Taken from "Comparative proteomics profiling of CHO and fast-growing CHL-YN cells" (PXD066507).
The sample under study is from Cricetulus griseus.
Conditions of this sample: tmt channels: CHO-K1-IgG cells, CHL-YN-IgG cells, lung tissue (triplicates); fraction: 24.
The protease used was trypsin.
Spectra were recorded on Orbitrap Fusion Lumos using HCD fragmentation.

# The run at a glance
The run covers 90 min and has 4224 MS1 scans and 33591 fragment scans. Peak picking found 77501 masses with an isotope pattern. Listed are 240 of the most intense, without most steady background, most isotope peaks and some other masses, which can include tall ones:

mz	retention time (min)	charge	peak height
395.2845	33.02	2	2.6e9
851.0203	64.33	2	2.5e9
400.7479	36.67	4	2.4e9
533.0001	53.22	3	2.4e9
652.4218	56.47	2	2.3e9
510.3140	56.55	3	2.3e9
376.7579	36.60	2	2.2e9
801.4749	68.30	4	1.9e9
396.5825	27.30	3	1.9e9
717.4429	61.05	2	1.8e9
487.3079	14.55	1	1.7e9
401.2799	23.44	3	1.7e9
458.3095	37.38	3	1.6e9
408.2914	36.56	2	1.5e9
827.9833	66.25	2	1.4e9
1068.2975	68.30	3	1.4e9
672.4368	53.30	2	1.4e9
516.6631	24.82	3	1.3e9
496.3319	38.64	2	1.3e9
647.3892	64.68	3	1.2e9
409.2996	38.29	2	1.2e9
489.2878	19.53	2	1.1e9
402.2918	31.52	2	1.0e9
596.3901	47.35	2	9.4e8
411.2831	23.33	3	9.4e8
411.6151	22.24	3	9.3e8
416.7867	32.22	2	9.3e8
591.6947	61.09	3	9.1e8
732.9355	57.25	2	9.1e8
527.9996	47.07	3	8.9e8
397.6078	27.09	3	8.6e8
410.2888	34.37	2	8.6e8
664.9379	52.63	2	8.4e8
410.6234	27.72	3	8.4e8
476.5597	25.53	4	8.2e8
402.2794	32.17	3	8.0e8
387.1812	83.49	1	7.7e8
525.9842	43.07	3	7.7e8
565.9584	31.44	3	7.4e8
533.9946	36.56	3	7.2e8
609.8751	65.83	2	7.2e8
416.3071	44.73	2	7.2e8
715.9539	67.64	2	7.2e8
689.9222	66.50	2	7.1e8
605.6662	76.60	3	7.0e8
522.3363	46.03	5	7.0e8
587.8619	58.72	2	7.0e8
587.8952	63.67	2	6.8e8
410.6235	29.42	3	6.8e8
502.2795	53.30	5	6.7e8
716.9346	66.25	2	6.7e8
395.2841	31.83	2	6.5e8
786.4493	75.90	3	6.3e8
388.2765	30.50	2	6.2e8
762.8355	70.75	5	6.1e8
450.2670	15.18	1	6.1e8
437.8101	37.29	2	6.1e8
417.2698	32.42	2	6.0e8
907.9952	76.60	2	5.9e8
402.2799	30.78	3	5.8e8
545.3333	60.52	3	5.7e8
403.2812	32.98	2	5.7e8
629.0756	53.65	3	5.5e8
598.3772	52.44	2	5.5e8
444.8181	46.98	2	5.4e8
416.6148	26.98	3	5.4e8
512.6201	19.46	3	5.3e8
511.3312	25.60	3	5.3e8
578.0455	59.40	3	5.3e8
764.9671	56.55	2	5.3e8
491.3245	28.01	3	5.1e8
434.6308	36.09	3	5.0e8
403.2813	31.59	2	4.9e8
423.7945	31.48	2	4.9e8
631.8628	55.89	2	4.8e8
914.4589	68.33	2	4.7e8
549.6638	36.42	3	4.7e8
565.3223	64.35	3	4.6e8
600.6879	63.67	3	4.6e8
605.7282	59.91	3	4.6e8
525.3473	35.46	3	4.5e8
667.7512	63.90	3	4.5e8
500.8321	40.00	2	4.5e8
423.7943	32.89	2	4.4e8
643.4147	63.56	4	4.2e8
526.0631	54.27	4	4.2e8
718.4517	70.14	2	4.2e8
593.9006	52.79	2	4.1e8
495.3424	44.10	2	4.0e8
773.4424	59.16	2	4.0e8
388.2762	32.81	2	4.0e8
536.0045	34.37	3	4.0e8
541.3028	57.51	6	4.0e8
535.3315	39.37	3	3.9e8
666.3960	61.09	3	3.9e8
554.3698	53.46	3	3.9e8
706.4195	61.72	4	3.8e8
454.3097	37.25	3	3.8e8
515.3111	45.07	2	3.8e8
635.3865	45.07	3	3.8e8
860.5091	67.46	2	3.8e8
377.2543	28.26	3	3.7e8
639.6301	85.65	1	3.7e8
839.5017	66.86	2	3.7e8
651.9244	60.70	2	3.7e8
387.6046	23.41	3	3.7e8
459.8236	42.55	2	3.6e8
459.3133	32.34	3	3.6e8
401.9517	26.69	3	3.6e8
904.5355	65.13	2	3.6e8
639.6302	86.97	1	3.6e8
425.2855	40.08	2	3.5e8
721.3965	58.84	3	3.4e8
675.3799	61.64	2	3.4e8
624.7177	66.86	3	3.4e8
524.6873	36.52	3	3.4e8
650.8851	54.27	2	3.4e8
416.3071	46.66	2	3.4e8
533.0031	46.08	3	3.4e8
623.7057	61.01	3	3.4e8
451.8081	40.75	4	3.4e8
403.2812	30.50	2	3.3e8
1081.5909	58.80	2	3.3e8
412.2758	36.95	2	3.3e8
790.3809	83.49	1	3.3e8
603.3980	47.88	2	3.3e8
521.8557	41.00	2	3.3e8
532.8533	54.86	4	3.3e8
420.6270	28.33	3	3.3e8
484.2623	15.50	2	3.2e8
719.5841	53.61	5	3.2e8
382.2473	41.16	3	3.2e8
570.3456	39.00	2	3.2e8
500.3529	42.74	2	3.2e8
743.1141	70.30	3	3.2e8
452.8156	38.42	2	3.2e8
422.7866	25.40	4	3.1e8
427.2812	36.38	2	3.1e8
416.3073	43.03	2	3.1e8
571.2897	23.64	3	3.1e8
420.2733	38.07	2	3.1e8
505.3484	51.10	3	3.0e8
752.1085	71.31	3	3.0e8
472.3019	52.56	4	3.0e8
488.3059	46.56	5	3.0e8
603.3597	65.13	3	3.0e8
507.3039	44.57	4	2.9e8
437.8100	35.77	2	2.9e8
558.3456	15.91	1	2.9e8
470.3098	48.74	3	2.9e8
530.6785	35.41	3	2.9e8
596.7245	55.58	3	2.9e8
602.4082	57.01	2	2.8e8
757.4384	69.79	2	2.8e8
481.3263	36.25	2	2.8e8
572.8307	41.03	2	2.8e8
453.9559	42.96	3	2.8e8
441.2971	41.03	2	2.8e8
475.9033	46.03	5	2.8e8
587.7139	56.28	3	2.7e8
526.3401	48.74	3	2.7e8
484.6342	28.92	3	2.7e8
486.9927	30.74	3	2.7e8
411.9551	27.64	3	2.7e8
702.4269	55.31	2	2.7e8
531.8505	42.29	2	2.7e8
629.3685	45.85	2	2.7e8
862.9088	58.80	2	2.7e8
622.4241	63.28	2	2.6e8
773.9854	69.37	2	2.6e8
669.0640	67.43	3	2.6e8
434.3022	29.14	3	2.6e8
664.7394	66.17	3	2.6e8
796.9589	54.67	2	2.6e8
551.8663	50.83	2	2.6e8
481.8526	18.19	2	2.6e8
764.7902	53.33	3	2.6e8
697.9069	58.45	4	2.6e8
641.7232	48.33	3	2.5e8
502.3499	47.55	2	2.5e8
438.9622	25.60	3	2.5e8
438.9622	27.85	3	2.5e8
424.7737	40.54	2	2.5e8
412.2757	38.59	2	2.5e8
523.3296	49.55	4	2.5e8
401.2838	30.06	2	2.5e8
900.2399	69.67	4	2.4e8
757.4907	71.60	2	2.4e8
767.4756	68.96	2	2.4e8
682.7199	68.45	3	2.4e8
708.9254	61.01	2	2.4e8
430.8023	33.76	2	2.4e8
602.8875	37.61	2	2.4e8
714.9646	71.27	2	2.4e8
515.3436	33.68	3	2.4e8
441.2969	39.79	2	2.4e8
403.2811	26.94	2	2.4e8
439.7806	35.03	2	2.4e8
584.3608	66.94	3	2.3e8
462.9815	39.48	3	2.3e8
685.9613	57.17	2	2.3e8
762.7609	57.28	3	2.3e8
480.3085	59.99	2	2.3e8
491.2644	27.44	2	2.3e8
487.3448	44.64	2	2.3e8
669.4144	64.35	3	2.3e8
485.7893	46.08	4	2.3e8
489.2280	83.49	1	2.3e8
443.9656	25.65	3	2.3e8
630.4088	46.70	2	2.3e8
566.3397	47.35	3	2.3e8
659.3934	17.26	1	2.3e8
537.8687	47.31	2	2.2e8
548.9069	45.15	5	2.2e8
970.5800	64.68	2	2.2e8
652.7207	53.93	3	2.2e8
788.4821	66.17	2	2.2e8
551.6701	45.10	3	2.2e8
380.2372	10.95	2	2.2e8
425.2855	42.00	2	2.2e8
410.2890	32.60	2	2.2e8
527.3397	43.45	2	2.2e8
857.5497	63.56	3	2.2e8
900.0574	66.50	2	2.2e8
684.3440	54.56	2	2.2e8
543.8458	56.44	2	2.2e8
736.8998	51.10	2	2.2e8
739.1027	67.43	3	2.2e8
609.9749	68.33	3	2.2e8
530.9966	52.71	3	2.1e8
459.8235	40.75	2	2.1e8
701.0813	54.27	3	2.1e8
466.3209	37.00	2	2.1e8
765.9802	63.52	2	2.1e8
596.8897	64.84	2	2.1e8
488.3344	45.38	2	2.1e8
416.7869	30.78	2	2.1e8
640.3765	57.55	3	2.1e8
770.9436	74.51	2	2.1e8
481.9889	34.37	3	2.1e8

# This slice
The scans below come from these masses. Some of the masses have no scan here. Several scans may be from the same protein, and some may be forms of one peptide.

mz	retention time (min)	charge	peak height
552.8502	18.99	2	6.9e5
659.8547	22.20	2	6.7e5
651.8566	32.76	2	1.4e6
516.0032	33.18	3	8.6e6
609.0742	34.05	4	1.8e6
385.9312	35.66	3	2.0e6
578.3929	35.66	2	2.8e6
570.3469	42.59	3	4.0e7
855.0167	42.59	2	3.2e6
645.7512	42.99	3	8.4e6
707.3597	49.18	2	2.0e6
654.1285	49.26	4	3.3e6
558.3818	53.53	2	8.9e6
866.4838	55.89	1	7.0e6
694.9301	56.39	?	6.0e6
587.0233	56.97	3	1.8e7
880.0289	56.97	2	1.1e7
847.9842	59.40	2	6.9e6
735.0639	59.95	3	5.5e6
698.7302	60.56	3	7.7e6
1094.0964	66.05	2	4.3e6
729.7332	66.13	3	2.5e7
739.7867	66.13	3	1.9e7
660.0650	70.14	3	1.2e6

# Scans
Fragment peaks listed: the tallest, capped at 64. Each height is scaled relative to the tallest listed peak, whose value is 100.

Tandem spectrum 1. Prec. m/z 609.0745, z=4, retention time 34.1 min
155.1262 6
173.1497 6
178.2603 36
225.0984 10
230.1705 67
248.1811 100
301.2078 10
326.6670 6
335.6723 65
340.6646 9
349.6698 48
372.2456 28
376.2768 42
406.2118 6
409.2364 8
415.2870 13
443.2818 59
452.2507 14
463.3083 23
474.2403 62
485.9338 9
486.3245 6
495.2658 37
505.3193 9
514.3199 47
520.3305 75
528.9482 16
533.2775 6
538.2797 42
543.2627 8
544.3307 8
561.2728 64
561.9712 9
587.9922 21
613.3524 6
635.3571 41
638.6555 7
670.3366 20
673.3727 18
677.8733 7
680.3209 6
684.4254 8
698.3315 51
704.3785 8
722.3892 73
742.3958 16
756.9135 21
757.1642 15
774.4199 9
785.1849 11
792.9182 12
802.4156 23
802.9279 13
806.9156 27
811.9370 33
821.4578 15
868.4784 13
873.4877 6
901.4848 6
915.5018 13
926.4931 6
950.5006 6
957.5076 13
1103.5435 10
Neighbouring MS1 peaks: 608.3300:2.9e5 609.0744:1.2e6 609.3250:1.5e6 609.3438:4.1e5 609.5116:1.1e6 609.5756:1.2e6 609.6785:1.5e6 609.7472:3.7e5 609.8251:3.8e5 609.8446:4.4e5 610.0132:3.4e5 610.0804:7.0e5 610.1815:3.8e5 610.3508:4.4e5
What each peak is: y1 +K[+229.1629] at 376.2768, y2 +S at 463.3083, y3 +G at 520.3305, y4 +D at 635.3571, y5 +S at 722.3892, y6 +V at 821.4578, y7 +E at 950.5006, y11++ at 811.9370, y12++ +I at 868.4784, b2 +[+229.1629]-ED at 474.2403, b3 +S at 561.2728, b4 +H at 698.3315, b4++ at 349.6698, b5++ +I at 406.2118, b7++ +GK[+229.1629] at 613.3524, b7+++ at 409.2364, b8++ +E at 677.8733, b8+++ at 452.2507, b9++ +E at 742.3958, b9+++ at 495.2658, b10++ +E at 806.9156, b10+++ at 538.2797, b13+++ +VSD at 638.6555, y5-H2O at 704.3785, y10-H2O++ at 774.4199, y11-H2O++ at 802.9279, b3-H2O at 543.2627, b4-H2O at 680.3209, b4-H2O++ at 340.6646, a3 at 533.2775, a4 at 670.3366, internal-SH at 225.0984, internal-GK[+229.1629] at 415.2870, internal-GK[+229.1629]E at 544.3307, internal-GK[+229.1629]EE at 673.3727, cleaved tag at 230.1705
Call: [+229.1629]-EDSHIGK[+229.1629]EEEVSDGSK[+229.1629]
P(correct): 0.99
From: Histone-lysine N-methyltransferase SETD2 (Setd2, A0A9J7FX75)

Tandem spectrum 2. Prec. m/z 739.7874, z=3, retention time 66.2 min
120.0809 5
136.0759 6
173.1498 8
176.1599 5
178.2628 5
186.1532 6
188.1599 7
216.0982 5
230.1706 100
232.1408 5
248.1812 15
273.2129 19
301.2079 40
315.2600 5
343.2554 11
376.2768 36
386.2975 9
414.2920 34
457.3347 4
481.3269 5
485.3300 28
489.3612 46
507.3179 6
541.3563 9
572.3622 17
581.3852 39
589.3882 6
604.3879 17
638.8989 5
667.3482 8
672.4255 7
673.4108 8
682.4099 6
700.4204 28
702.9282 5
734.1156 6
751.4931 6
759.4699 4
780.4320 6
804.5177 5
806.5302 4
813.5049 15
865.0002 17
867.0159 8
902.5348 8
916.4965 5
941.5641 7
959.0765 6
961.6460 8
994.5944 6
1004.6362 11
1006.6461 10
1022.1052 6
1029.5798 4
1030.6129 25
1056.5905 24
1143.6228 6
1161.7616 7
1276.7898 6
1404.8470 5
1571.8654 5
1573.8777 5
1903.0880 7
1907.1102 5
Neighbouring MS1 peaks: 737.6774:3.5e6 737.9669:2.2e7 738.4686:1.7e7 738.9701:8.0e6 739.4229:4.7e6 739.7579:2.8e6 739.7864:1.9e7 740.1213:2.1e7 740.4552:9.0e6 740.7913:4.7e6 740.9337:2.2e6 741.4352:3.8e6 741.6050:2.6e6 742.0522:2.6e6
What each peak is: y1 +K[+229.1629] at 376.2768, y2 +L at 489.3612, y3 +D at 604.3879, y4 +K[+229.1629] at 961.6460, y4++ at 481.3269, y6 +SL at 1161.7616, y6++ at 581.3852, y7 +D at 1276.7898, y7++ at 638.8989, y8 +Q at 1404.8470, y8++ at 702.9282, y9++ +L at 759.4699, y11++ +SQ at 867.0159, y12++ +A at 902.5348, y13++ +L at 959.0765, b1 +[+229.1629]-A at 301.2079, b2 +L at 414.2920, b3 +A at 485.3300, b4 +S at 572.3622, b5 +Q at 700.4204, b6 +L at 813.5049, b7 +Q at 941.5641, b8 +D at 1056.5905, b9 +S at 1143.6228, b12++ +LK[+229.1629]D at 865.0002, b5-H2O at 682.4099, a1 at 273.2129, a2 at 386.2975, a3 at 457.3347, a5 at 672.4255, parent-NH3+++ at 734.1156, internal-SQ at 216.0982, internal-DSLK[+229.1629] at 673.4108, cleaved tag at 230.1706
Call: [+229.1629]-ALASQLQDSLK[+229.1629]DLK[+229.1629]
P(correct): 0.99
From: Vinculin (Vcl, A0A8C2MQX8)

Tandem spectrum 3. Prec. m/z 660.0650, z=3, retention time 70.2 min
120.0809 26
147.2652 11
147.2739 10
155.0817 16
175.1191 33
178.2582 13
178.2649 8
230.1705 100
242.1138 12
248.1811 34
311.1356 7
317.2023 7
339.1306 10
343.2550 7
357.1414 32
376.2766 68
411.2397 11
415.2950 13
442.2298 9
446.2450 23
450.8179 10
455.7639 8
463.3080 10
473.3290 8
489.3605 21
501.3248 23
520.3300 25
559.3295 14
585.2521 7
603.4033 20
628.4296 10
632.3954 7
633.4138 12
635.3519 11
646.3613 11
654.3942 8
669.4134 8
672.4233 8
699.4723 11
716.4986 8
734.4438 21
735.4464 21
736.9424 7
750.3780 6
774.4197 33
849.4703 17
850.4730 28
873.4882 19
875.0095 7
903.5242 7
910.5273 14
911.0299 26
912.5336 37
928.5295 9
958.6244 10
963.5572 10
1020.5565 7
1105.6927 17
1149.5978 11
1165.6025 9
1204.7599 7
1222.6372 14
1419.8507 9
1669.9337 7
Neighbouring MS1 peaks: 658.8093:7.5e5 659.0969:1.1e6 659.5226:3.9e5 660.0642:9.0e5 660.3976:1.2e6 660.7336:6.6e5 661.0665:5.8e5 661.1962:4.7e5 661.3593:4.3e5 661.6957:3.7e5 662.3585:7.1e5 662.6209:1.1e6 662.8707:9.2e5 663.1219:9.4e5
What each peak is: y1 +R at 175.1191, y4 +ALK[+229.1629] at 716.4986, y5++ +I at 415.2950, y6 +E at 958.6244, y7 +F at 1105.6927, y8 +V at 1204.7599, y10 +SQ at 1419.8507, b1 +[+229.1629]-S at 317.2023, b2 +E at 446.2450, b3 +I at 559.3295, b4 +S at 646.3613, b5 +Q at 774.4197, b6 +V at 873.4882, b7 +F at 1020.5565, b8 +E at 1149.5978, y3-NH3 at 628.4296, y4-NH3 at 699.4723, parent-NH3+++ at 654.3942, imm(F) at 120.0809, cleaved tag at 230.1705
Call: [+229.1629]-SEISQVFEIALK[+229.1629]R
P(correct): 0.99
From: Double-stranded RNA-binding protein Staufen homolog 1 (Stau1, A0A8C2M1P2)

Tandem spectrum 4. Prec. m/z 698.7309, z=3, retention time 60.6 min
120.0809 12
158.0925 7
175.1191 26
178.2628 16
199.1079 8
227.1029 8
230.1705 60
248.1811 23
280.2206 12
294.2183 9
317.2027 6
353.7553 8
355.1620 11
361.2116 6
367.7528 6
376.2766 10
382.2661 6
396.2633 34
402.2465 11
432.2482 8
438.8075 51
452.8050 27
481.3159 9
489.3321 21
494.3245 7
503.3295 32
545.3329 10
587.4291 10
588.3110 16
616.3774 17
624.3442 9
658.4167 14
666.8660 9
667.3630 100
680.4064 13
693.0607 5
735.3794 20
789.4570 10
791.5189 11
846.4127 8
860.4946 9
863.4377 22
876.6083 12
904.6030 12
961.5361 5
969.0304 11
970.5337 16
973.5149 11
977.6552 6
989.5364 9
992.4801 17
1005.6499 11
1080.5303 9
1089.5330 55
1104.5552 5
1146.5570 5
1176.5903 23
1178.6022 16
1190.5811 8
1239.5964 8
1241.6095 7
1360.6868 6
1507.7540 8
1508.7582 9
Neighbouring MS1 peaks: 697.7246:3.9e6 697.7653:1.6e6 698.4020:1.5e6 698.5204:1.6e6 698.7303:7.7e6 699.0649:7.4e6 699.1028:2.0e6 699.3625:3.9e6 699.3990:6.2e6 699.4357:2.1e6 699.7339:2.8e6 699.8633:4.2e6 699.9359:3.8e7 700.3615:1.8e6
What each peak is: y1 +R at 175.1191, y3 +NL at 402.2465, y5 +GE at 588.3110, y6 +F at 735.3794, y7 +Q at 863.4377, y8 +E at 992.4801, y9 +P at 1089.5330, y10 +T at 1190.5811, y12 +GL at 1360.6868, y13 +F at 1507.7540, b1 +[+229.1629]-K[+229.1629] at 587.4291, b1++ at 294.2183, b2++ +F at 367.7528, b3 +G at 791.5189, b3++ at 396.2633, b4 +L at 904.6030, b4++ at 452.8050, b5 +T at 1005.6499, b5++ at 503.3295, b7++ +PE at 616.3774, b8++ +Q at 680.4064, y1-NH3 at 158.0925, y7-NH3 at 846.4127, b5-H2O++ at 494.3245, a4 at 876.6083, a5 at 977.6552, parent-NH3+++ at 693.0607, internal-TP at 199.1079, internal-PE at 227.1029, internal-PEQ at 355.1620, imm(F) at 120.0809, cleaved tag at 230.1705, y13 isotope at 1508.7582
Call: [+229.1629]-K[+229.1629]FGLTPEQFGENLR
P(correct): 0.99
From: Transcription elongation factor SPT6 (Supt6h, G3IGH6)

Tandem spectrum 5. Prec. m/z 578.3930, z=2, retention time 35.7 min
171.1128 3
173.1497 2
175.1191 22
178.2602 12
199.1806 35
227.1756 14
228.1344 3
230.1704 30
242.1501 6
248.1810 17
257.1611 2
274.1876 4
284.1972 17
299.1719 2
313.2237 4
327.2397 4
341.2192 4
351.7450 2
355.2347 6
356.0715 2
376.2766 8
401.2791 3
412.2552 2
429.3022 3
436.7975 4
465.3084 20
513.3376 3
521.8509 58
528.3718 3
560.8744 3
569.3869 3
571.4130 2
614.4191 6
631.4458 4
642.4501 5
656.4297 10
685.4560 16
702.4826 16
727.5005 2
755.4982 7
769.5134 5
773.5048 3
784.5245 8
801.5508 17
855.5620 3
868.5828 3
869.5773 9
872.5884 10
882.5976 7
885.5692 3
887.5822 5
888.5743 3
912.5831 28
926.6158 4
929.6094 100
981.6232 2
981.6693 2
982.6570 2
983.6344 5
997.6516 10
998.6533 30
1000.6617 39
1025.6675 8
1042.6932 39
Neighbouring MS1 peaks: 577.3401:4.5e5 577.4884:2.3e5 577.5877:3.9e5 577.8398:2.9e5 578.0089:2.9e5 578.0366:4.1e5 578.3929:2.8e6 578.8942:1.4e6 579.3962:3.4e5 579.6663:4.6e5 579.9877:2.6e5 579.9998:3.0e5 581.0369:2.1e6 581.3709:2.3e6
What each peak is: y1 +R at 175.1191, y2 +V at 274.1876, y3 +K[+229.1629] at 631.4458, y4 +A at 702.4826, y4++ at 351.7450, y5 +V at 801.5508, y5++ at 401.2791, y6 +A at 872.5884, y6++ at 436.7975, y7 +G at 929.6094, y7++ at 465.3084, y8 +L at 1042.6932, y8++ at 521.8509, b2 +IL at 227.1756, b3 +G at 284.1972, b4 +A at 355.2347, b7 +VAK[+229.1629] at 882.5976, b8 +V at 981.6693, y2-NH3 at 257.1611, y3-NH3 at 614.4191, y4-NH3 at 685.4560, y5-NH3 at 784.5245, y6-NH3 at 855.5620, y7-NH3 at 912.5831, y8-NH3 at 1025.6675, y8-NH3++ at 513.3376, a2 at 199.1806, a4 at 327.2397, parent-H2O++ at 569.3869, internal-LG at 171.1128, internal-GAV at 228.1344, internal-LGA at 242.1501, internal-GAVA at 299.1719, internal-LGAV at 341.2192, internal-AK[+229.1629] at 429.3022, internal-VAK[+229.1629] at 528.3718, cleaved tag at 230.1704
Call: ILGAVAK[+229.1629]VR
P(correct): 0.99
From: Vinculin (Vcl, A0A8C2MQX8)

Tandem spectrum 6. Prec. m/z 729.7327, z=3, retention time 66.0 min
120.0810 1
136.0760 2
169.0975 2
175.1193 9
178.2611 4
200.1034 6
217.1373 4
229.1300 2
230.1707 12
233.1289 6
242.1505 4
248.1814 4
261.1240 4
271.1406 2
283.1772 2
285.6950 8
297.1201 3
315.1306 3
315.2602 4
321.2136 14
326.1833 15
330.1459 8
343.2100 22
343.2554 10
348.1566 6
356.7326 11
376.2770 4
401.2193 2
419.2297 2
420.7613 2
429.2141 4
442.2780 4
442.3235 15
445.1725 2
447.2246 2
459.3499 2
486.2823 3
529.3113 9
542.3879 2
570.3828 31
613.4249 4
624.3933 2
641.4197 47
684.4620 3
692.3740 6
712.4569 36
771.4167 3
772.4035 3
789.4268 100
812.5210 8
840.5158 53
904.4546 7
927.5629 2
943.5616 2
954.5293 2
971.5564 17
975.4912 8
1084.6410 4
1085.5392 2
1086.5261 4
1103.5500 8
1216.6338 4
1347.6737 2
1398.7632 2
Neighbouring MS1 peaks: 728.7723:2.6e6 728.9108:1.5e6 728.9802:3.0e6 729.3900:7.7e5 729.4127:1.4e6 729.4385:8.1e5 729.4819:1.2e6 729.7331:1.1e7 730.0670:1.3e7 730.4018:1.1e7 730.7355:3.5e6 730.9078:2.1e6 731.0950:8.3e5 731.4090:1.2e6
What each peak is: y1 +R at 175.1193, y3 +PA at 343.2100, y4 +V at 442.2780, y5 +S at 529.3113, y6 +Y at 692.3740, y7 +P at 789.4268, y8 +D at 904.4546, y9 +A at 975.4912, y10 +Q at 1103.5500, y11 +L at 1216.6338, y12 +M at 1347.6737, b1 +[+229.1629]-L at 343.2554, b2 +V at 442.3235, b3 +Q at 570.3828, b4 +A at 641.4197, b5 +A at 712.4569, b6 +Q at 840.5158, b7 +M at 971.5564, b8 +L at 1084.6410, b11 +QAD at 1398.7632, y2-NH3 at 229.1300, y3-NH3 at 326.1833, y7-H2O at 771.4167, y7-NH3 at 772.4035, y10-H2O at 1085.5392, y10-NH3 at 1086.5261, b4-NH3 at 624.3933, b7-NH3 at 954.5293, a1 at 315.2602, a3 at 542.3879, a4 at 613.4249, a5 at 684.4620, a6 at 812.5210, a7 at 943.5616, internal-PA at 169.0975, internal-QA at 200.1034, internal-PY-CO at 233.1289, internal-LQ at 242.1505, internal-PY at 261.1240, internal-QAA at 271.1406, internal-QAD at 315.1306, internal-PYS-H2O at 330.1459, internal-PYS at 348.1566, internal-PYSV at 447.2246, imm(Y) at 136.0760, cleaved tag at 230.1707
Call: [+229.1629]-LVQAAQMLQADPYSVPAR
P(correct): 0.99
From: Vinculin (Vcl, A0A8C2MQX8)

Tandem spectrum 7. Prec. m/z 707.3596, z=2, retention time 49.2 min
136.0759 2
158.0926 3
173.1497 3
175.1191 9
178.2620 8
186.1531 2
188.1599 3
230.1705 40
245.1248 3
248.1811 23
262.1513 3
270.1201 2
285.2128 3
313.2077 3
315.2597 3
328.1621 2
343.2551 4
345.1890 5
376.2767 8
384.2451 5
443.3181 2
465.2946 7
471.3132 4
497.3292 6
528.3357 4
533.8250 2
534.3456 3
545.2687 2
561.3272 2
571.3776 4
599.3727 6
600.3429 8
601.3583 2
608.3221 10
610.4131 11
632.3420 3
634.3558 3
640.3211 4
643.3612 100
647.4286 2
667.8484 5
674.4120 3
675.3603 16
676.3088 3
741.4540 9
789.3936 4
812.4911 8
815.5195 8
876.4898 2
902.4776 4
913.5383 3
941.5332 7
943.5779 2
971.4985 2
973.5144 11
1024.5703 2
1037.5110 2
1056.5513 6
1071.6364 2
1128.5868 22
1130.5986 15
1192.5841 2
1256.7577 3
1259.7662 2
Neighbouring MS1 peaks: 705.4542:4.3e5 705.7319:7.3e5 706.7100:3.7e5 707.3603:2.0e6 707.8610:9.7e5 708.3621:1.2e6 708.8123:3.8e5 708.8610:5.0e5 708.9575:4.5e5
What each peak is: y1 +R at 175.1191, y2 +S at 262.1513, y9 at 1037.5110, b3 +[+229.1629]-M[+15.9949]AL at 561.3272, b4 +L at 674.4120, b6 +MA at 876.4898, y1-NH3 at 158.0926, y2-NH3 at 245.1248, y3-CH4SO at 345.1890, y5-CH4SO at 545.2687, y6-CH4SO at 676.3088, y7-CH4SO at 789.3936, y8-CH4SO at 902.4776, y9-CH4SO at 973.5144, b2-CH4SO at 384.2451, b3-CH4SO at 497.3292, b4-CH4SO at 610.4131, b5-CH4SO at 741.4540, b6-CH4SO at 812.4911, b7-CH4SO at 941.5332, parent-CH4SO++ at 675.3603, cleaved tag at 230.1705
Call: [+229.1629]-M[+15.9949]ALLMAEM[+15.9949]SR
P(correct): 0.70
Not ruled out: [+229.1629]-M[+15.9949]ALLM[+15.9949]AEMSR 0.20
From: Vinculin (Vcl, A0A8C2MQX8)

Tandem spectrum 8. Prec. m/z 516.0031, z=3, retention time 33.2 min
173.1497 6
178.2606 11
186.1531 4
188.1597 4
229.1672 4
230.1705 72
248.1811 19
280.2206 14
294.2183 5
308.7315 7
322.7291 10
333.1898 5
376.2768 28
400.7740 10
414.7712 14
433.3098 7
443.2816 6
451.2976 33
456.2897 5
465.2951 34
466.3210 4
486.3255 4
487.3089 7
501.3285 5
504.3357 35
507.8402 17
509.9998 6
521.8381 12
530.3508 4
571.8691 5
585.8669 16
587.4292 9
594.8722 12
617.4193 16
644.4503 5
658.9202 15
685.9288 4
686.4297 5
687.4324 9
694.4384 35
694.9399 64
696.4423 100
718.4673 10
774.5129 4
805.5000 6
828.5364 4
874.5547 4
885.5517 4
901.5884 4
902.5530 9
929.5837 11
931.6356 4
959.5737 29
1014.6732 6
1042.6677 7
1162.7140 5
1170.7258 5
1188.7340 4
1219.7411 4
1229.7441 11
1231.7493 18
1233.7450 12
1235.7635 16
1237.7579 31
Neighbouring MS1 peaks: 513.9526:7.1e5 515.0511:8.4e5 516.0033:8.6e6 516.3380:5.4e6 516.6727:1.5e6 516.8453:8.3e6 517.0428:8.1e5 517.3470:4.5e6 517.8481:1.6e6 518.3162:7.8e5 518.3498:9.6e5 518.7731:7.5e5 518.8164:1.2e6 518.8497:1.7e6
What each peak is: y1 +K[+229.1629] at 376.2768, y2 +Q at 504.3357, y3 +I at 617.4193, y4 +T at 718.4673, y5 +S at 805.5000, y6 +P at 902.5530, y7 +G at 959.5737, b1 +[+229.1629]-K[+229.1629] at 587.4292, b1++ at 294.2183, b2 +G at 644.4503, b2++ at 322.7291, b4 +PS at 828.5364, b4++ at 414.7712, b5 +T at 929.5837, b5++ at 465.2951, b6 +I at 1042.6677, b6++ at 521.8381, b7 +Q at 1170.7258, b7++ at 585.8669, y2-H2O at 486.3255, y2-NH3 at 487.3089, b5-H2O++ at 456.2897, a5 at 901.5884, a6 at 1014.6732, parent-H2O+++ at 509.9998, cleaved tag at 230.1705
Call: [+229.1629]-K[+229.1629]GPSTIQK[+229.1629]
P(correct): 0.99
From: Transcription elongation factor SPT6 (Supt6h, G3IGH6)

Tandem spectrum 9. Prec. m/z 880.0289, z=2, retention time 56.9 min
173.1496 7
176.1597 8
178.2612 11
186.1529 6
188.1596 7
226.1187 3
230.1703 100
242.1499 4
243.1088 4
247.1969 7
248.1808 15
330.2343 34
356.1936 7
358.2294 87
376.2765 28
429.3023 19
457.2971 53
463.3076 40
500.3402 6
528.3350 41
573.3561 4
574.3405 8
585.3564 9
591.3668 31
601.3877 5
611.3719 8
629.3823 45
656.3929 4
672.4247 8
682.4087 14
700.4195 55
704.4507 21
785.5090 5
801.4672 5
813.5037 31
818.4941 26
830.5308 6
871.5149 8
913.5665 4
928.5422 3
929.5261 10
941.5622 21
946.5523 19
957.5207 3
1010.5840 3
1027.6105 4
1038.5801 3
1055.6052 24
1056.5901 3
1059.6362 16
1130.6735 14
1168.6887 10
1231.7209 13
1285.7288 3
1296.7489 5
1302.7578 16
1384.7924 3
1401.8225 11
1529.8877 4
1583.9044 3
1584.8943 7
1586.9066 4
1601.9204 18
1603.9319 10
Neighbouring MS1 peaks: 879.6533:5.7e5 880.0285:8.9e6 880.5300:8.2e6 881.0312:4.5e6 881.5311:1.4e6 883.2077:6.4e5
What each peak is: y1 +K[+229.1629] at 376.2765, y2 +S at 463.3076, y3 +Q at 591.3668, y4 +L at 704.4507, y5 +N at 818.4941, y6 +Q at 946.5523, y7 +L at 1059.6362, y8 +A at 1130.6735, y9 +T at 1231.7209, y10 +A at 1302.7578, y11 +V at 1401.8225, b1 +[+229.1629]-Q at 358.2294, b2 +V at 457.2971, b3 +A at 528.3350, b4 +T at 629.3823, b5 +A at 700.4195, b6 +L at 813.5037, b7 +Q at 941.5622, b8 +N at 1055.6052, b9 +L at 1168.6887, b10 +Q at 1296.7489, y3-H2O at 573.3561, y3-NH3 at 574.3405, y5-NH3 at 801.4672, y6-H2O at 928.5422, y6-NH3 at 929.5261, y10-NH3 at 1285.7288, y11-NH3 at 1384.7924, b4-H2O at 611.3719, b5-H2O at 682.4087, b8-NH3 at 1038.5801, a1 at 330.2343, a2 at 429.3023, a3 at 500.3402, a4 at 601.3877, a5 at 672.4247, a6 at 785.5090, a7 at 913.5665, a8 at 1027.6105, parent-NH3++ at 871.5149, internal-LQ at 242.1499, internal-QN at 243.1088, internal-LQN at 356.1936, cleaved tag at 230.1703
Call: [+229.1629]-QVATALQNLQSK[+229.1629]
P(correct): 0.99
From: Vinculin (Vcl, A0A8C2MQX8)

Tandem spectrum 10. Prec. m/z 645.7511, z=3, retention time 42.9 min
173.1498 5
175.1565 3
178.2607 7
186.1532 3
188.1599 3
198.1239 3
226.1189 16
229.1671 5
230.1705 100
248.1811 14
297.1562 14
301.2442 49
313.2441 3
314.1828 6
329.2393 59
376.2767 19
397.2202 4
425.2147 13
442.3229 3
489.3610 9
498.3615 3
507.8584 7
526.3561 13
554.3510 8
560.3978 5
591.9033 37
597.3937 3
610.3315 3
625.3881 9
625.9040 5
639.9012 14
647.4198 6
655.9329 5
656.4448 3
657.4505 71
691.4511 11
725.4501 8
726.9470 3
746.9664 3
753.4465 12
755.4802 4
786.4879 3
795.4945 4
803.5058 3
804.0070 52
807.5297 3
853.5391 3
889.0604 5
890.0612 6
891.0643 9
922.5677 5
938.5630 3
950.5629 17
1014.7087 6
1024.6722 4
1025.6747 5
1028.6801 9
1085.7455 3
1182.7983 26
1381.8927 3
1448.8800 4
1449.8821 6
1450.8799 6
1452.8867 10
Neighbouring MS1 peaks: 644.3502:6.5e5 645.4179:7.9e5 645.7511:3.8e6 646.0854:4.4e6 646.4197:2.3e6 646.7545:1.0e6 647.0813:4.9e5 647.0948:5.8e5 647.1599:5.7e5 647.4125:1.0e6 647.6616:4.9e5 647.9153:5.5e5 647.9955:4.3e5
What each peak is: y1 +K[+229.1629] at 376.2767, y2 +L at 489.3610, y3 +A at 560.3978, y4 +P at 657.4505, y5 +K[+229.1629] at 1014.7087, y5++ at 507.8584, y6 +A at 1085.7455, y7 +P at 1182.7983, y7++ at 591.9033, y8++ +Q at 655.9329, y9 +A at 1381.8927, y9++ at 691.4511, y10++ +Q at 755.4802, y11++ +P at 804.0070, b1 +[+229.1629]-V at 329.2393, b3 +PQ at 554.3510, b4 +A at 625.3881, b5 +Q at 753.4465, b8++ +PAK[+229.1629] at 639.9012, y8-NH3++ at 647.4198, y10-NH3++ at 746.9664, y11-NH3++ at 795.4945, a1 at 301.2442, a3 at 526.3561, a4 at 597.3937, a5 at 725.4501, internal-PQ-CO at 198.1239, internal-PQ at 226.1189, internal-PQA at 297.1562, internal-PQAQ at 425.2147, internal-PAK[+229.1629]PAL at 807.5297, cleaved tag at 230.1705
Call: [+229.1629]-VPQAQPAK[+229.1629]PALK[+229.1629]
P(correct): 0.99
From: Double-stranded RNA-binding protein Staufen homolog 1 (Stau1, A0A8C2M1P2)

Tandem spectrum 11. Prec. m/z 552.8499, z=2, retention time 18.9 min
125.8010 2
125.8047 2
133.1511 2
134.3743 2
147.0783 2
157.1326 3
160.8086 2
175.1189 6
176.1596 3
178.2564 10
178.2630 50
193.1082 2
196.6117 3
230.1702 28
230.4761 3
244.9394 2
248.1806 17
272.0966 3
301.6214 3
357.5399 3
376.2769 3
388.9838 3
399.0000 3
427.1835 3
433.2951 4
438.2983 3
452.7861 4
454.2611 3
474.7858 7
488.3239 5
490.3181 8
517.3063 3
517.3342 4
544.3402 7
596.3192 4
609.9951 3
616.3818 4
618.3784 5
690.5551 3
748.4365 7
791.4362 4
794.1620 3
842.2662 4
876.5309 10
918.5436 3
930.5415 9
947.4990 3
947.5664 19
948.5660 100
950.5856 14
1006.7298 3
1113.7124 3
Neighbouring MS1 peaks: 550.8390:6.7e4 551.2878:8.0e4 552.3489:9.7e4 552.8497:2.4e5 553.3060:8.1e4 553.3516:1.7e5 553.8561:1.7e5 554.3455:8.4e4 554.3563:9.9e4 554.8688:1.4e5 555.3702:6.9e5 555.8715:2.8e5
What each peak is: no ion series assigned
Call: no confident match

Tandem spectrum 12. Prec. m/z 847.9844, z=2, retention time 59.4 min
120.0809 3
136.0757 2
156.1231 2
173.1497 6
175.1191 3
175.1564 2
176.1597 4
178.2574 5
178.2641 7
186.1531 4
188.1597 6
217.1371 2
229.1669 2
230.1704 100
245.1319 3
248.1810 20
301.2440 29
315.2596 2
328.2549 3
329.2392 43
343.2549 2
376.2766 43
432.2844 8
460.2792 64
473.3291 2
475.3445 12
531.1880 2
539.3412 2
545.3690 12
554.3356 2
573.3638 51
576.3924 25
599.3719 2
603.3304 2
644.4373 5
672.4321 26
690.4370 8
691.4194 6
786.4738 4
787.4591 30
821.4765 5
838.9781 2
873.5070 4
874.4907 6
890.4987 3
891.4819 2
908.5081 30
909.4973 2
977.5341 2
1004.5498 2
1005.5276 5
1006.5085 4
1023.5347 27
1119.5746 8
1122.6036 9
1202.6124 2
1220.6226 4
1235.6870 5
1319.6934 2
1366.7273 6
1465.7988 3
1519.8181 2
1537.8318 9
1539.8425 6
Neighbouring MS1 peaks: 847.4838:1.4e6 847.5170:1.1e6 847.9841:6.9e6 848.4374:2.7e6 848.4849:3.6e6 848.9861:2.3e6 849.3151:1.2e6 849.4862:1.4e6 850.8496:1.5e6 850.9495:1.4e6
What each peak is: y1 +K[+229.1629] at 376.2766, y2 +V at 475.3445, y3 +T at 576.3924, y4 +N at 690.4370, y5 +M at 821.4765, y6 +S at 908.5081, y7 +N[+0.9840] at 1023.5347, y8 +V at 1122.6036, y9 +L at 1235.6870, y10 +M at 1366.7273, b1 +[+229.1629]-V at 329.2392, b2 +M at 460.2792, b3 +L at 573.3638, b4 +V at 672.4321, b5 +N[+0.9840] at 787.4591, b6 +S at 874.4907, b7 +M at 1005.5276, b8 +N at 1119.5746, b9 +T at 1220.6226, b10 +V at 1319.6934, y6-H2O at 890.4987, y6-NH3 at 891.4819, y7-NH3 at 1006.5085, b9-H2O at 1202.6124, a1 at 301.2440, a2 at 432.2844, a3 at 545.3690, a4 at 644.4373, a7 at 977.5341, parent-H2O++ at 838.9781, internal-ML-CO at 217.1371, internal-ML at 245.1319, cleaved tag at 230.1704
Call: [+229.1629]-VMLVN[+0.9840]SMNTVK[+229.1629]
P(correct): 0.99
From: Vinculin (Vcl, A0A8C2MQX8)

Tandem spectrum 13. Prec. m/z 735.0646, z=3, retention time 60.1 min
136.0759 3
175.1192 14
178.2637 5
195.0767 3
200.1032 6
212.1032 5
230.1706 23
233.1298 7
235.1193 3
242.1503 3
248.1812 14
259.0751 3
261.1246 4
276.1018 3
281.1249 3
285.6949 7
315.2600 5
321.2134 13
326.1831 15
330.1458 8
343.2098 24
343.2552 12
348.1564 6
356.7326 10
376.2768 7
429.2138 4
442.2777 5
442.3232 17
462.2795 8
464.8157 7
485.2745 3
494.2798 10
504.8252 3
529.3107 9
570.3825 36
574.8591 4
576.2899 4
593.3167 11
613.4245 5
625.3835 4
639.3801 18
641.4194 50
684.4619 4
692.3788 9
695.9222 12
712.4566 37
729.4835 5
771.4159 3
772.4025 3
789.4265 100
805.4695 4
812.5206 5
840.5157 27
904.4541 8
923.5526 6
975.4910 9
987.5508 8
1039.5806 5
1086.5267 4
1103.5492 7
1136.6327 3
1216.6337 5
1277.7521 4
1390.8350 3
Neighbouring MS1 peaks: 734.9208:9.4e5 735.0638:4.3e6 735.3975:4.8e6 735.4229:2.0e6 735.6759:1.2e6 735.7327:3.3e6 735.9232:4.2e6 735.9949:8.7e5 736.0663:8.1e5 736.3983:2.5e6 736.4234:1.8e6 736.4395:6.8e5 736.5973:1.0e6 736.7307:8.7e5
Relative to scan 6, this peptide measures about 16.00 Da heavier. Shared peaks include that scan's y4, y5, y6, y7, y8, y9, y10 and y11. Moved by the same mass: that scan's b7 to 987.5508.
What each peak is: y1 +R at 175.1192, y3 +PA at 343.2098, y4 +V at 442.2777, y5 +S at 529.3107, y6 +Y at 692.3788, y7 +P at 789.4265, y8 +D at 904.4541, y9 +A at 975.4910, y10 +Q at 1103.5492, y11 +L at 1216.6337, b1 +[+229.1629]-L at 343.2552, b2 +V at 442.3232, b3 +Q at 570.3825, b4 +A at 641.4194, b5 +A at 712.4566, b6 +Q at 840.5157, b7 +M[+15.9949] at 987.5508, y3-NH3 at 326.1831, y7-H2O at 771.4159, y7-NH3 at 772.4025, y10-NH3 at 1086.5267, b7-CH4SO at 923.5526, a1 at 315.2600, a4 at 613.4245, a5 at 684.4619, a6 at 812.5206, internal-QA at 200.1032, internal-PY-CO at 233.1298, internal-LQ at 242.1503, internal-PY at 261.1246, internal-QM[+15.9949] at 276.1018, internal-PYS-H2O at 330.1458, internal-PYS at 348.1564, imm(Y) at 136.0759, cleaved tag at 230.1706
Call: [+229.1629]-LVQAAQM[+15.9949]LQADPYSVPAR
P(correct): 0.99
From: Vinculin (Vcl, A0A8C2MQX8)

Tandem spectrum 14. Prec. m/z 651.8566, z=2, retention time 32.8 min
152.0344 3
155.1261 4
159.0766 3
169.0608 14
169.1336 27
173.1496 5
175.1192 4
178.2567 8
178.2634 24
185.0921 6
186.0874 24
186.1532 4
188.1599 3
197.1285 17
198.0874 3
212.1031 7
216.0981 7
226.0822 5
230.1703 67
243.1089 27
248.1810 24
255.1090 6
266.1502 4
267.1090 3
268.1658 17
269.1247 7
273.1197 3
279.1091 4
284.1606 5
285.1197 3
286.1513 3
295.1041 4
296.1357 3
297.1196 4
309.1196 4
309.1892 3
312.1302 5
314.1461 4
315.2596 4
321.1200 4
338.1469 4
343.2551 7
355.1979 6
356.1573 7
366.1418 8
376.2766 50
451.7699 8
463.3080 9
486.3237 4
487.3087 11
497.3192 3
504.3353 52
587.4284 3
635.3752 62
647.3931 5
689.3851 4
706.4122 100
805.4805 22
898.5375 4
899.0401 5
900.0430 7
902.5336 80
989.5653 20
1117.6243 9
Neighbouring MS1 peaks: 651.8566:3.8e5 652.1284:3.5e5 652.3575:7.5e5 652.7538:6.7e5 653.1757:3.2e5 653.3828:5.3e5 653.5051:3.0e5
What each peak is: y1 +K[+229.1629] at 376.2766, y2 +Q at 504.3353, y3 +M at 635.3752, y4 +A at 706.4122, y5 +V at 805.4805, y6 +P at 902.5336, y6++ at 451.7699, y7 +S at 989.5653, y9 +GA at 1117.6243, b2 +GQ at 186.0874, b3 +G at 243.1089, b4 +A at 314.1461, y2-H2O at 486.3237, y2-NH3 at 487.3087, y4-NH3 at 689.3851, b2-NH3 at 169.0608, b3-NH3 at 226.0822, b4-H2O at 296.1357, b4-NH3 at 297.1196, a4 at 286.1513, internal-AS at 159.0766, internal-PV-CO at 169.1336, internal-SP at 185.0921, internal-PV at 197.1285, internal-GAS-H2O at 198.0874, internal-GAS at 216.0981, internal-SPV-H2O at 266.1502, internal-PVA at 268.1658, internal-SPV at 284.1606, internal-ASPV at 355.1979, cleaved tag at 230.1703
Call: GQGASPVAMQK[+229.1629]
P(correct): 0.99
From: Vinculin (Vcl, A0A8C2MQX8)

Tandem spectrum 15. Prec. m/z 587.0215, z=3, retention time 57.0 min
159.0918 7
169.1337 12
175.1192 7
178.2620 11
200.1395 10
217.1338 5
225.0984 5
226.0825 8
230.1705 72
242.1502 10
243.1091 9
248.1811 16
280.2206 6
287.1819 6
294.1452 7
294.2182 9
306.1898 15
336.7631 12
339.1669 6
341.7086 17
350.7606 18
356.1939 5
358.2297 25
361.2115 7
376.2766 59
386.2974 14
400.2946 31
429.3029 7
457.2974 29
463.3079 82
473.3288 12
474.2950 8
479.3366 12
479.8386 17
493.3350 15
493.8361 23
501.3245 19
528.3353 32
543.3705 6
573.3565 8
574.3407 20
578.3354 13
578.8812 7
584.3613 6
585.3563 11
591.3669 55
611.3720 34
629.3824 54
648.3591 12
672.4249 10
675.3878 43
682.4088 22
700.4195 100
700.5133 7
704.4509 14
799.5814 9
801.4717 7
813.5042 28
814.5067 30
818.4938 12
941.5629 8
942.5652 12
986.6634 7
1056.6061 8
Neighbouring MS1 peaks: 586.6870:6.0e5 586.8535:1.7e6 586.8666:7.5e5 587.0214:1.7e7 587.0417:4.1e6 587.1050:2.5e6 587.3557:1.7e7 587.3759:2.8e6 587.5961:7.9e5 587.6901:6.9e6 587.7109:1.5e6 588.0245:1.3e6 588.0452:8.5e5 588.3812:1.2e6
Same neutral mass as scan 9, in a different charge state and at about the same time. Recurring here: that scan's b5, b6, b7, y1, y2, y3, y4 and y5.
What each peak is: y1 +K[+229.1629] at 376.2766, y2 +S at 463.3079, y3 +Q at 591.3669, y4 +L at 704.4509, y5 +N at 818.4938, b1 +[+229.1629]-Q at 358.2297, b2 +V at 457.2974, b3 +A at 528.3353, b4 +T at 629.3824, b5 +A at 700.4195, b6 +L at 813.5042, b7 +Q at 941.5629, y3-H2O at 573.3565, y3-NH3 at 574.3407, y3-H2O++ at 287.1819, y5-NH3 at 801.4717, b4-H2O at 611.3720, b5-H2O at 682.4088, a2 at 429.3029, a5 at 672.4249, internal-LQ at 242.1502, internal-QN at 243.1091, internal-LQN at 356.1939, cleaved tag at 230.1705
Call: [+229.1629]-QVATALQNLQSK[+229.1629]
P(correct): 0.99
From: Vinculin (Vcl, A0A8C2MQX8)

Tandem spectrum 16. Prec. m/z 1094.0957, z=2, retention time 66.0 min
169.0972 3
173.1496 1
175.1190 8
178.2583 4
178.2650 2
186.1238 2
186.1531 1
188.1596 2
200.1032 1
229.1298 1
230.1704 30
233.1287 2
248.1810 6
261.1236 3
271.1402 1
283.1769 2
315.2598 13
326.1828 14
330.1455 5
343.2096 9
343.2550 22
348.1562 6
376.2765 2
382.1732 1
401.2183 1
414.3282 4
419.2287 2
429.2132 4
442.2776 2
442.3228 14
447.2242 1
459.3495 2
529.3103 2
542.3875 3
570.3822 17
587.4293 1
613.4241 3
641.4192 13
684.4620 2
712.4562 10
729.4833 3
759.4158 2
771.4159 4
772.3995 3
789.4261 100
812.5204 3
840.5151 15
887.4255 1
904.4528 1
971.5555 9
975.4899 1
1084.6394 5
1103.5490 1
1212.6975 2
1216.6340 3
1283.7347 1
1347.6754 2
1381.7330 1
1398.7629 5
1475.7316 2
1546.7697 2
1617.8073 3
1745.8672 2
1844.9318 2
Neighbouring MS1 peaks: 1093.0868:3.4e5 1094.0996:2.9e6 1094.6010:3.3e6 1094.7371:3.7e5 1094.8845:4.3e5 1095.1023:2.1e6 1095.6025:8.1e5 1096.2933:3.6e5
Same neutral mass as scan 6, in a different charge state and at about the same time. Recurring here: that scan's y4, y5, y7, y8, y9, y10, y11 and y12.
What each peak is: y1 +R at 175.1190, y3 +PA at 343.2096, y4 +V at 442.2776, y5 +S at 529.3103, y7 +PY at 789.4261, y8 +D at 904.4528, y9 +A at 975.4899, y10 +Q at 1103.5490, y11 +L at 1216.6340, y12 +M at 1347.6754, y13 +Q at 1475.7316, y14 +A at 1546.7697, y15 +A at 1617.8073, y16 +Q at 1745.8672, y17 +V at 1844.9318, b1 +[+229.1629]-L at 343.2550, b2 +V at 442.3228, b3 +Q at 570.3822, b4 +A at 641.4192, b5 +A at 712.4562, b6 +Q at 840.5151, b7 +M at 971.5555, b8 +L at 1084.6394, b9 +Q at 1212.6975, b10 +A at 1283.7347, b11 +D at 1398.7629, y2-NH3 at 229.1298, y3-NH3 at 326.1828, y7-H2O at 771.4159, y7-NH3 at 772.3995, y8-NH3 at 887.4255, b11-NH3 at 1381.7330, a1 at 315.2598, a2 at 414.3282, a3 at 542.3875, a4 at 613.4241, a5 at 684.4620, a6 at 812.5204, internal-PA at 169.0972, internal-QA at 200.1032, internal-PY-CO at 233.1287, internal-PY at 261.1236, internal-QAA at 271.1402, internal-PYS-H2O at 330.1455, internal-PYS at 348.1562, internal-PYSV at 447.2242, cleaved tag at 230.1704
Call: [+229.1629]-LVQAAQMLQADPYSVPAR
P(correct): 0.99
From: Vinculin (Vcl, A0A8C2MQX8)

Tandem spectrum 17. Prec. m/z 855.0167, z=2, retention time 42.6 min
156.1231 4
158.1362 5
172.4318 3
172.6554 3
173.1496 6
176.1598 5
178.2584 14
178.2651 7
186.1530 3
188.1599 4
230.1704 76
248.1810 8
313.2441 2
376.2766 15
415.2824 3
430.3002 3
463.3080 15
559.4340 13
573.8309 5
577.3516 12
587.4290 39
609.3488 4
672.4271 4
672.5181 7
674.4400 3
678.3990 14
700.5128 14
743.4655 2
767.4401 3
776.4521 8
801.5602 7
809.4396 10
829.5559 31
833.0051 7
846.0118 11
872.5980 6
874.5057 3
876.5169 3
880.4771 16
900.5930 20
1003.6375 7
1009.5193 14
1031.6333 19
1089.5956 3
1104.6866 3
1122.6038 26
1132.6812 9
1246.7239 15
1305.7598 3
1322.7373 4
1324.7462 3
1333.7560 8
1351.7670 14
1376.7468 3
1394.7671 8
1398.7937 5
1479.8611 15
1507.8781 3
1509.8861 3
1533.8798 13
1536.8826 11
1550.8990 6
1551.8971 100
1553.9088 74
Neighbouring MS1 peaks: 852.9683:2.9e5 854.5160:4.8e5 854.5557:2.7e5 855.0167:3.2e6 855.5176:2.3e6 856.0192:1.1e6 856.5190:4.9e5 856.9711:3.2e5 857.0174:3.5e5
What each peak is: y1 +K[+229.1629] at 376.2766, y2 +S at 463.3080, y3 +N at 577.3516, y4 +T at 678.3990, y5 +M at 809.4396, y6 +A at 880.4771, y7 +E at 1009.5193, y8 +L at 1122.6038, b1 +[+229.1629]-K[+229.1629] at 587.4290, b2 +L at 700.5128, b3 +E at 829.5559, b4 +A at 900.5930, b5 +M at 1031.6333, b6 +T at 1132.6812, b7 +N at 1246.7239, b8 +S at 1333.7560, a1 at 559.4340, a2 at 672.5181, a3 at 801.5602, a4 at 872.5980, a5 at 1003.6375, a6 at 1104.6866, a8 at 1305.7598, parent-H2O++ at 846.0118, cleaved tag at 230.1704
Call: [+229.1629]-K[+229.1629]LEAMTNSK[+229.1629]
P(correct): 0.99
From: Vinculin (Vcl, A0A8C2MQX8)

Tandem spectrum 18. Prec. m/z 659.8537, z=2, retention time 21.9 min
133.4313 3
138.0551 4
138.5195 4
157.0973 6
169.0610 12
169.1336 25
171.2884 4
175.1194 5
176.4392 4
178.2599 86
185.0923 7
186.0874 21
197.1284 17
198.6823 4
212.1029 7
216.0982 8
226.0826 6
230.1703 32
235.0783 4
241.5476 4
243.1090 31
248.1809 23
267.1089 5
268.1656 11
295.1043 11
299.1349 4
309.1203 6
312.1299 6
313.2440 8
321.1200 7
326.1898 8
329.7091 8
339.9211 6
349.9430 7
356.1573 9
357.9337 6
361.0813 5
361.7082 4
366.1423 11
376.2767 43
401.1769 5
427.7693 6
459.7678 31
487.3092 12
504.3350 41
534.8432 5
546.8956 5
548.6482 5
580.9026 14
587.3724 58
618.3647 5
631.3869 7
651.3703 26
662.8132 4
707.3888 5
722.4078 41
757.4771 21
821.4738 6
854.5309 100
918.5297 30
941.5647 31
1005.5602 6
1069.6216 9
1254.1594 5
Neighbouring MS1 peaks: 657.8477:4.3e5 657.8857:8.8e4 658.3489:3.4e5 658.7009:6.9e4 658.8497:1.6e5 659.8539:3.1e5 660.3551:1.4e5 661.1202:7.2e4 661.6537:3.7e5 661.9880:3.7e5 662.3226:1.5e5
Against scan 14, this peptide measures about 15.99 Da heavier. Shared peaks include scan 14's b2, b3, y1 and y2. Shifted by that mass, divided by the ion's charge: scan 14's y3 to 651.3703, y4 to 722.4078, y5 to 821.4738, y6 to 918.5297, y6++ to 459.7678.
What each peak is: y1 +K[+229.1629] at 376.2767, y2 +Q at 504.3350, y3 +M[+15.9949] at 651.3703, y4 +A at 722.4078, y5 +V at 821.4738, y6 +P at 918.5297, y6++ at 459.7678, y7 +S at 1005.5602, b2 +GQ at 186.0874, b3 +G at 243.1090, b5 +AS at 401.1769, y2-NH3 at 487.3092, y3-CH4SO at 587.3724, y5-CH4SO at 757.4771, y6-CH4SO at 854.5309, y6-CH4SO++ at 427.7693, y7-CH4SO at 941.5647, y9-CH4SO at 1069.6216, b2-NH3 at 169.0610, b3-NH3 at 226.0826, internal-GAS at 216.0982, internal-PVA at 268.1656, cleaved tag at 230.1703
Call: GQGASPVAM[+15.9949]QK[+229.1629]
P(correct): 0.99
From: Vinculin (Vcl, A0A8C2MQX8)

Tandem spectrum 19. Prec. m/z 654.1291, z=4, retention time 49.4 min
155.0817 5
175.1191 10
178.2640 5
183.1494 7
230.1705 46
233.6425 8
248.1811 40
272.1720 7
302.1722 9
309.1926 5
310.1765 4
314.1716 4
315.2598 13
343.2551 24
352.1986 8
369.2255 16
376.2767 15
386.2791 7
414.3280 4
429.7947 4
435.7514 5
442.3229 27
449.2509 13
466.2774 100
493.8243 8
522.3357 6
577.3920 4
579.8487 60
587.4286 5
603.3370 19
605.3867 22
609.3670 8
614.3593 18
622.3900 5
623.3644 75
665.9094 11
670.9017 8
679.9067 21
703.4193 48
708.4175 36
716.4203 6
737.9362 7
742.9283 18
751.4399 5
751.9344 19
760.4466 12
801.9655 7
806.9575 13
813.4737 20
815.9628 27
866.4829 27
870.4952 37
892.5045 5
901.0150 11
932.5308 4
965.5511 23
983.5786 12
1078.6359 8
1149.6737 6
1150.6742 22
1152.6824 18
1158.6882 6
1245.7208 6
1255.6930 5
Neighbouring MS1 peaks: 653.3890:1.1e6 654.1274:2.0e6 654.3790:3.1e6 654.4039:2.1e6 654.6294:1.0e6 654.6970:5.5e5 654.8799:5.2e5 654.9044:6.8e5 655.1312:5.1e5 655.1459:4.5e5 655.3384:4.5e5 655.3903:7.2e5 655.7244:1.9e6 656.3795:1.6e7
What each peak is: y1 +R at 175.1191, y2 +P at 272.1720, y3 +P at 369.2255, y4 +P at 466.2774, y4++ at 233.6425, y5 +H at 603.3370, y5++ at 302.1722, y6 +I at 716.4203, y7 +P at 813.4737, y8 +G at 870.4952, y8++ at 435.7514, y9 +L at 983.5786, y12 +GSQ at 1255.6930, b1 +[+229.1629]-K[+229.1629] at 587.4286, b3++ +LA at 386.2791, b4++ +S at 429.7947, b5++ +Q at 493.8243, b6++ +G at 522.3357, b7 +D at 1158.6882, b7++ at 579.8487, b8 +S at 1245.7208, b8++ at 623.3644, b9++ +I at 679.9067, b10++ +G at 708.4175, b11++ +S at 751.9344, b12++ +Q at 815.9628, b14++ +LG at 901.0150, y3-NH3 at 352.1986, y4-NH3 at 449.2509, b8-H2O++ at 614.3593, b9-H2O++ at 670.9017, b11-H2O++ at 742.9283, b12-H2O++ at 806.9575, b14-NH3++ at 892.5045, internal-GP at 155.0817, cleaved tag at 230.1705
Call: [+229.1629]-K[+229.1629]LASQGDSIGSQLGPIHPPPR
P(correct): 0.99
From: Far upstream element-binding protein 2 (Khsrp, A0A8C2QFZ8)

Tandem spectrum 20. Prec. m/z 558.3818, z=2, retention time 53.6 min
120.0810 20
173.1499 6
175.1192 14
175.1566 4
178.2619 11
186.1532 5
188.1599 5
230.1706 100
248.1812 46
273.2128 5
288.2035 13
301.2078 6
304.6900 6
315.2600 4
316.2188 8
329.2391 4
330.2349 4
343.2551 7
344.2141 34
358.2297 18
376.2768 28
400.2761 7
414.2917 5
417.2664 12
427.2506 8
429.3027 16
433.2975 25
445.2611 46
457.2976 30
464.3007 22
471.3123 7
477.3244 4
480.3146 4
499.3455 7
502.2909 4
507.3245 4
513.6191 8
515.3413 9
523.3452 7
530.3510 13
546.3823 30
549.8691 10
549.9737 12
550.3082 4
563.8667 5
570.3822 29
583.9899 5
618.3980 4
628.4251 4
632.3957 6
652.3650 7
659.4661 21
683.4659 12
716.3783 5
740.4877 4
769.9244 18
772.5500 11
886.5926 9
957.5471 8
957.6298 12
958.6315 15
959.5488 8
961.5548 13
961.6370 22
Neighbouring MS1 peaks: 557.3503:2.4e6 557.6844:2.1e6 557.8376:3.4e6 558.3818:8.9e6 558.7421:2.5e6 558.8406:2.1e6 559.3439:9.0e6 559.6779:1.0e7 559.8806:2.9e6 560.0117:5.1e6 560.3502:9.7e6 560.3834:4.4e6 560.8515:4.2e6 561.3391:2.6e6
What each peak is: y1 +K[+229.1629] at 376.2768, y2 +G at 433.2975, y3 +I at 546.3823, b1 +[+229.1629]-A at 301.2078, b2 +G at 358.2297, b3 +L at 471.3123, b4 +V at 570.3822, b5 +I at 683.4659, b6 +G at 740.4877, y4-NH3 at 628.4251, a1 at 273.2128, a2 at 330.2349, parent-NH3++ at 549.8691, cleaved tag at 230.1706
Call: [+229.1629]-AGLVIGK[+229.1629]
P(correct): 0.75
From: Far upstream element-binding protein 2 (Khsrp, A0A8C2QFZ8), if the peptide is right

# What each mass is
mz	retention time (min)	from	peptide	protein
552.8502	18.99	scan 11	no label	-
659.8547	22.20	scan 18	GQGASPVAM[+15.9949]QK[+229.1629]	Vcl
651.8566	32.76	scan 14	GQGASPVAMQK[+229.1629]	Vcl
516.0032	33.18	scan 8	[+229.1629]-K[+229.1629]GPSTIQK[+229.1629]	Supt6h
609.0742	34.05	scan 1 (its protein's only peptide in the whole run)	[+229.1629]-EDSHIGK[+229.1629]EEEVSDGSK[+229.1629]	Setd2 (rests on one peptide)
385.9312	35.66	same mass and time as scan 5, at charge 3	ILGAVAK[+229.1629]VR	Vcl
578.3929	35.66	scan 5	ILGAVAK[+229.1629]VR	Vcl
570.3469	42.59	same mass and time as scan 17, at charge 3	[+229.1629]-K[+229.1629]LEAMTNSK[+229.1629]	Vcl
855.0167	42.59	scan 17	[+229.1629]-K[+229.1629]LEAMTNSK[+229.1629]	Vcl
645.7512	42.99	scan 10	[+229.1629]-VPQAQPAK[+229.1629]PALK[+229.1629]	Stau1
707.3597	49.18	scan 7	[+229.1629]-M[+15.9949]ALLMAEM[+15.9949]SR (site uncertain)	Vcl
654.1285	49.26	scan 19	[+229.1629]-K[+229.1629]LASQGDSIGSQLGPIHPPPR	Khsrp
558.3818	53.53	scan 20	[+229.1629]-AGLVIGK[+229.1629] (uncertain)	Khsrp, if the peptide is right
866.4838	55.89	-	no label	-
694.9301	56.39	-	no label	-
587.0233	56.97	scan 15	[+229.1629]-QVATALQNLQSK[+229.1629]	Vcl
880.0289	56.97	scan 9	[+229.1629]-QVATALQNLQSK[+229.1629]	Vcl
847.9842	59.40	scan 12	[+229.1629]-VMLVN[+0.9840]SMNTVK[+229.1629]	Vcl
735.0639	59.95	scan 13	[+229.1629]-LVQAAQM[+15.9949]LQADPYSVPAR	Vcl
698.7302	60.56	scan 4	[+229.1629]-K[+229.1629]FGLTPEQFGENLR	Supt6h
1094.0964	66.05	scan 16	[+229.1629]-LVQAAQMLQADPYSVPAR	Vcl
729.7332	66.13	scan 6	[+229.1629]-LVQAAQMLQADPYSVPAR	Vcl
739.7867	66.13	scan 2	[+229.1629]-ALASQLQDSLK[+229.1629]DLK[+229.1629]	Vcl
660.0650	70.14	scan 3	[+229.1629]-SEISQVFEIALK[+229.1629]R	Stau1

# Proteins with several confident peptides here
- Scans 2, 5, 6, 7, 9, 12, 13, 14, 15, 16, 17 and 18: 8 peptides of Vinculin (Vcl, A0A8C2MQX8). These scans cover residues 88-105, 189-199, 342-352, 373-381, 465-476, 571-584, 824-832 and 994-1003 of its 1134 residues.
- Scans 3 and 10: 2 peptides of Double-stranded RNA-binding protein Staufen homolog 1 (Stau1, A0A8C2M1P2). These scans cover residues 96-108 and 274-285 of its 495 residues.
- Scans 4 and 8: 2 peptides of Transcription elongation factor SPT6 (Supt6h, G3IGH6). These scans cover residues 350-357 and 537-550 of its 1725 residues.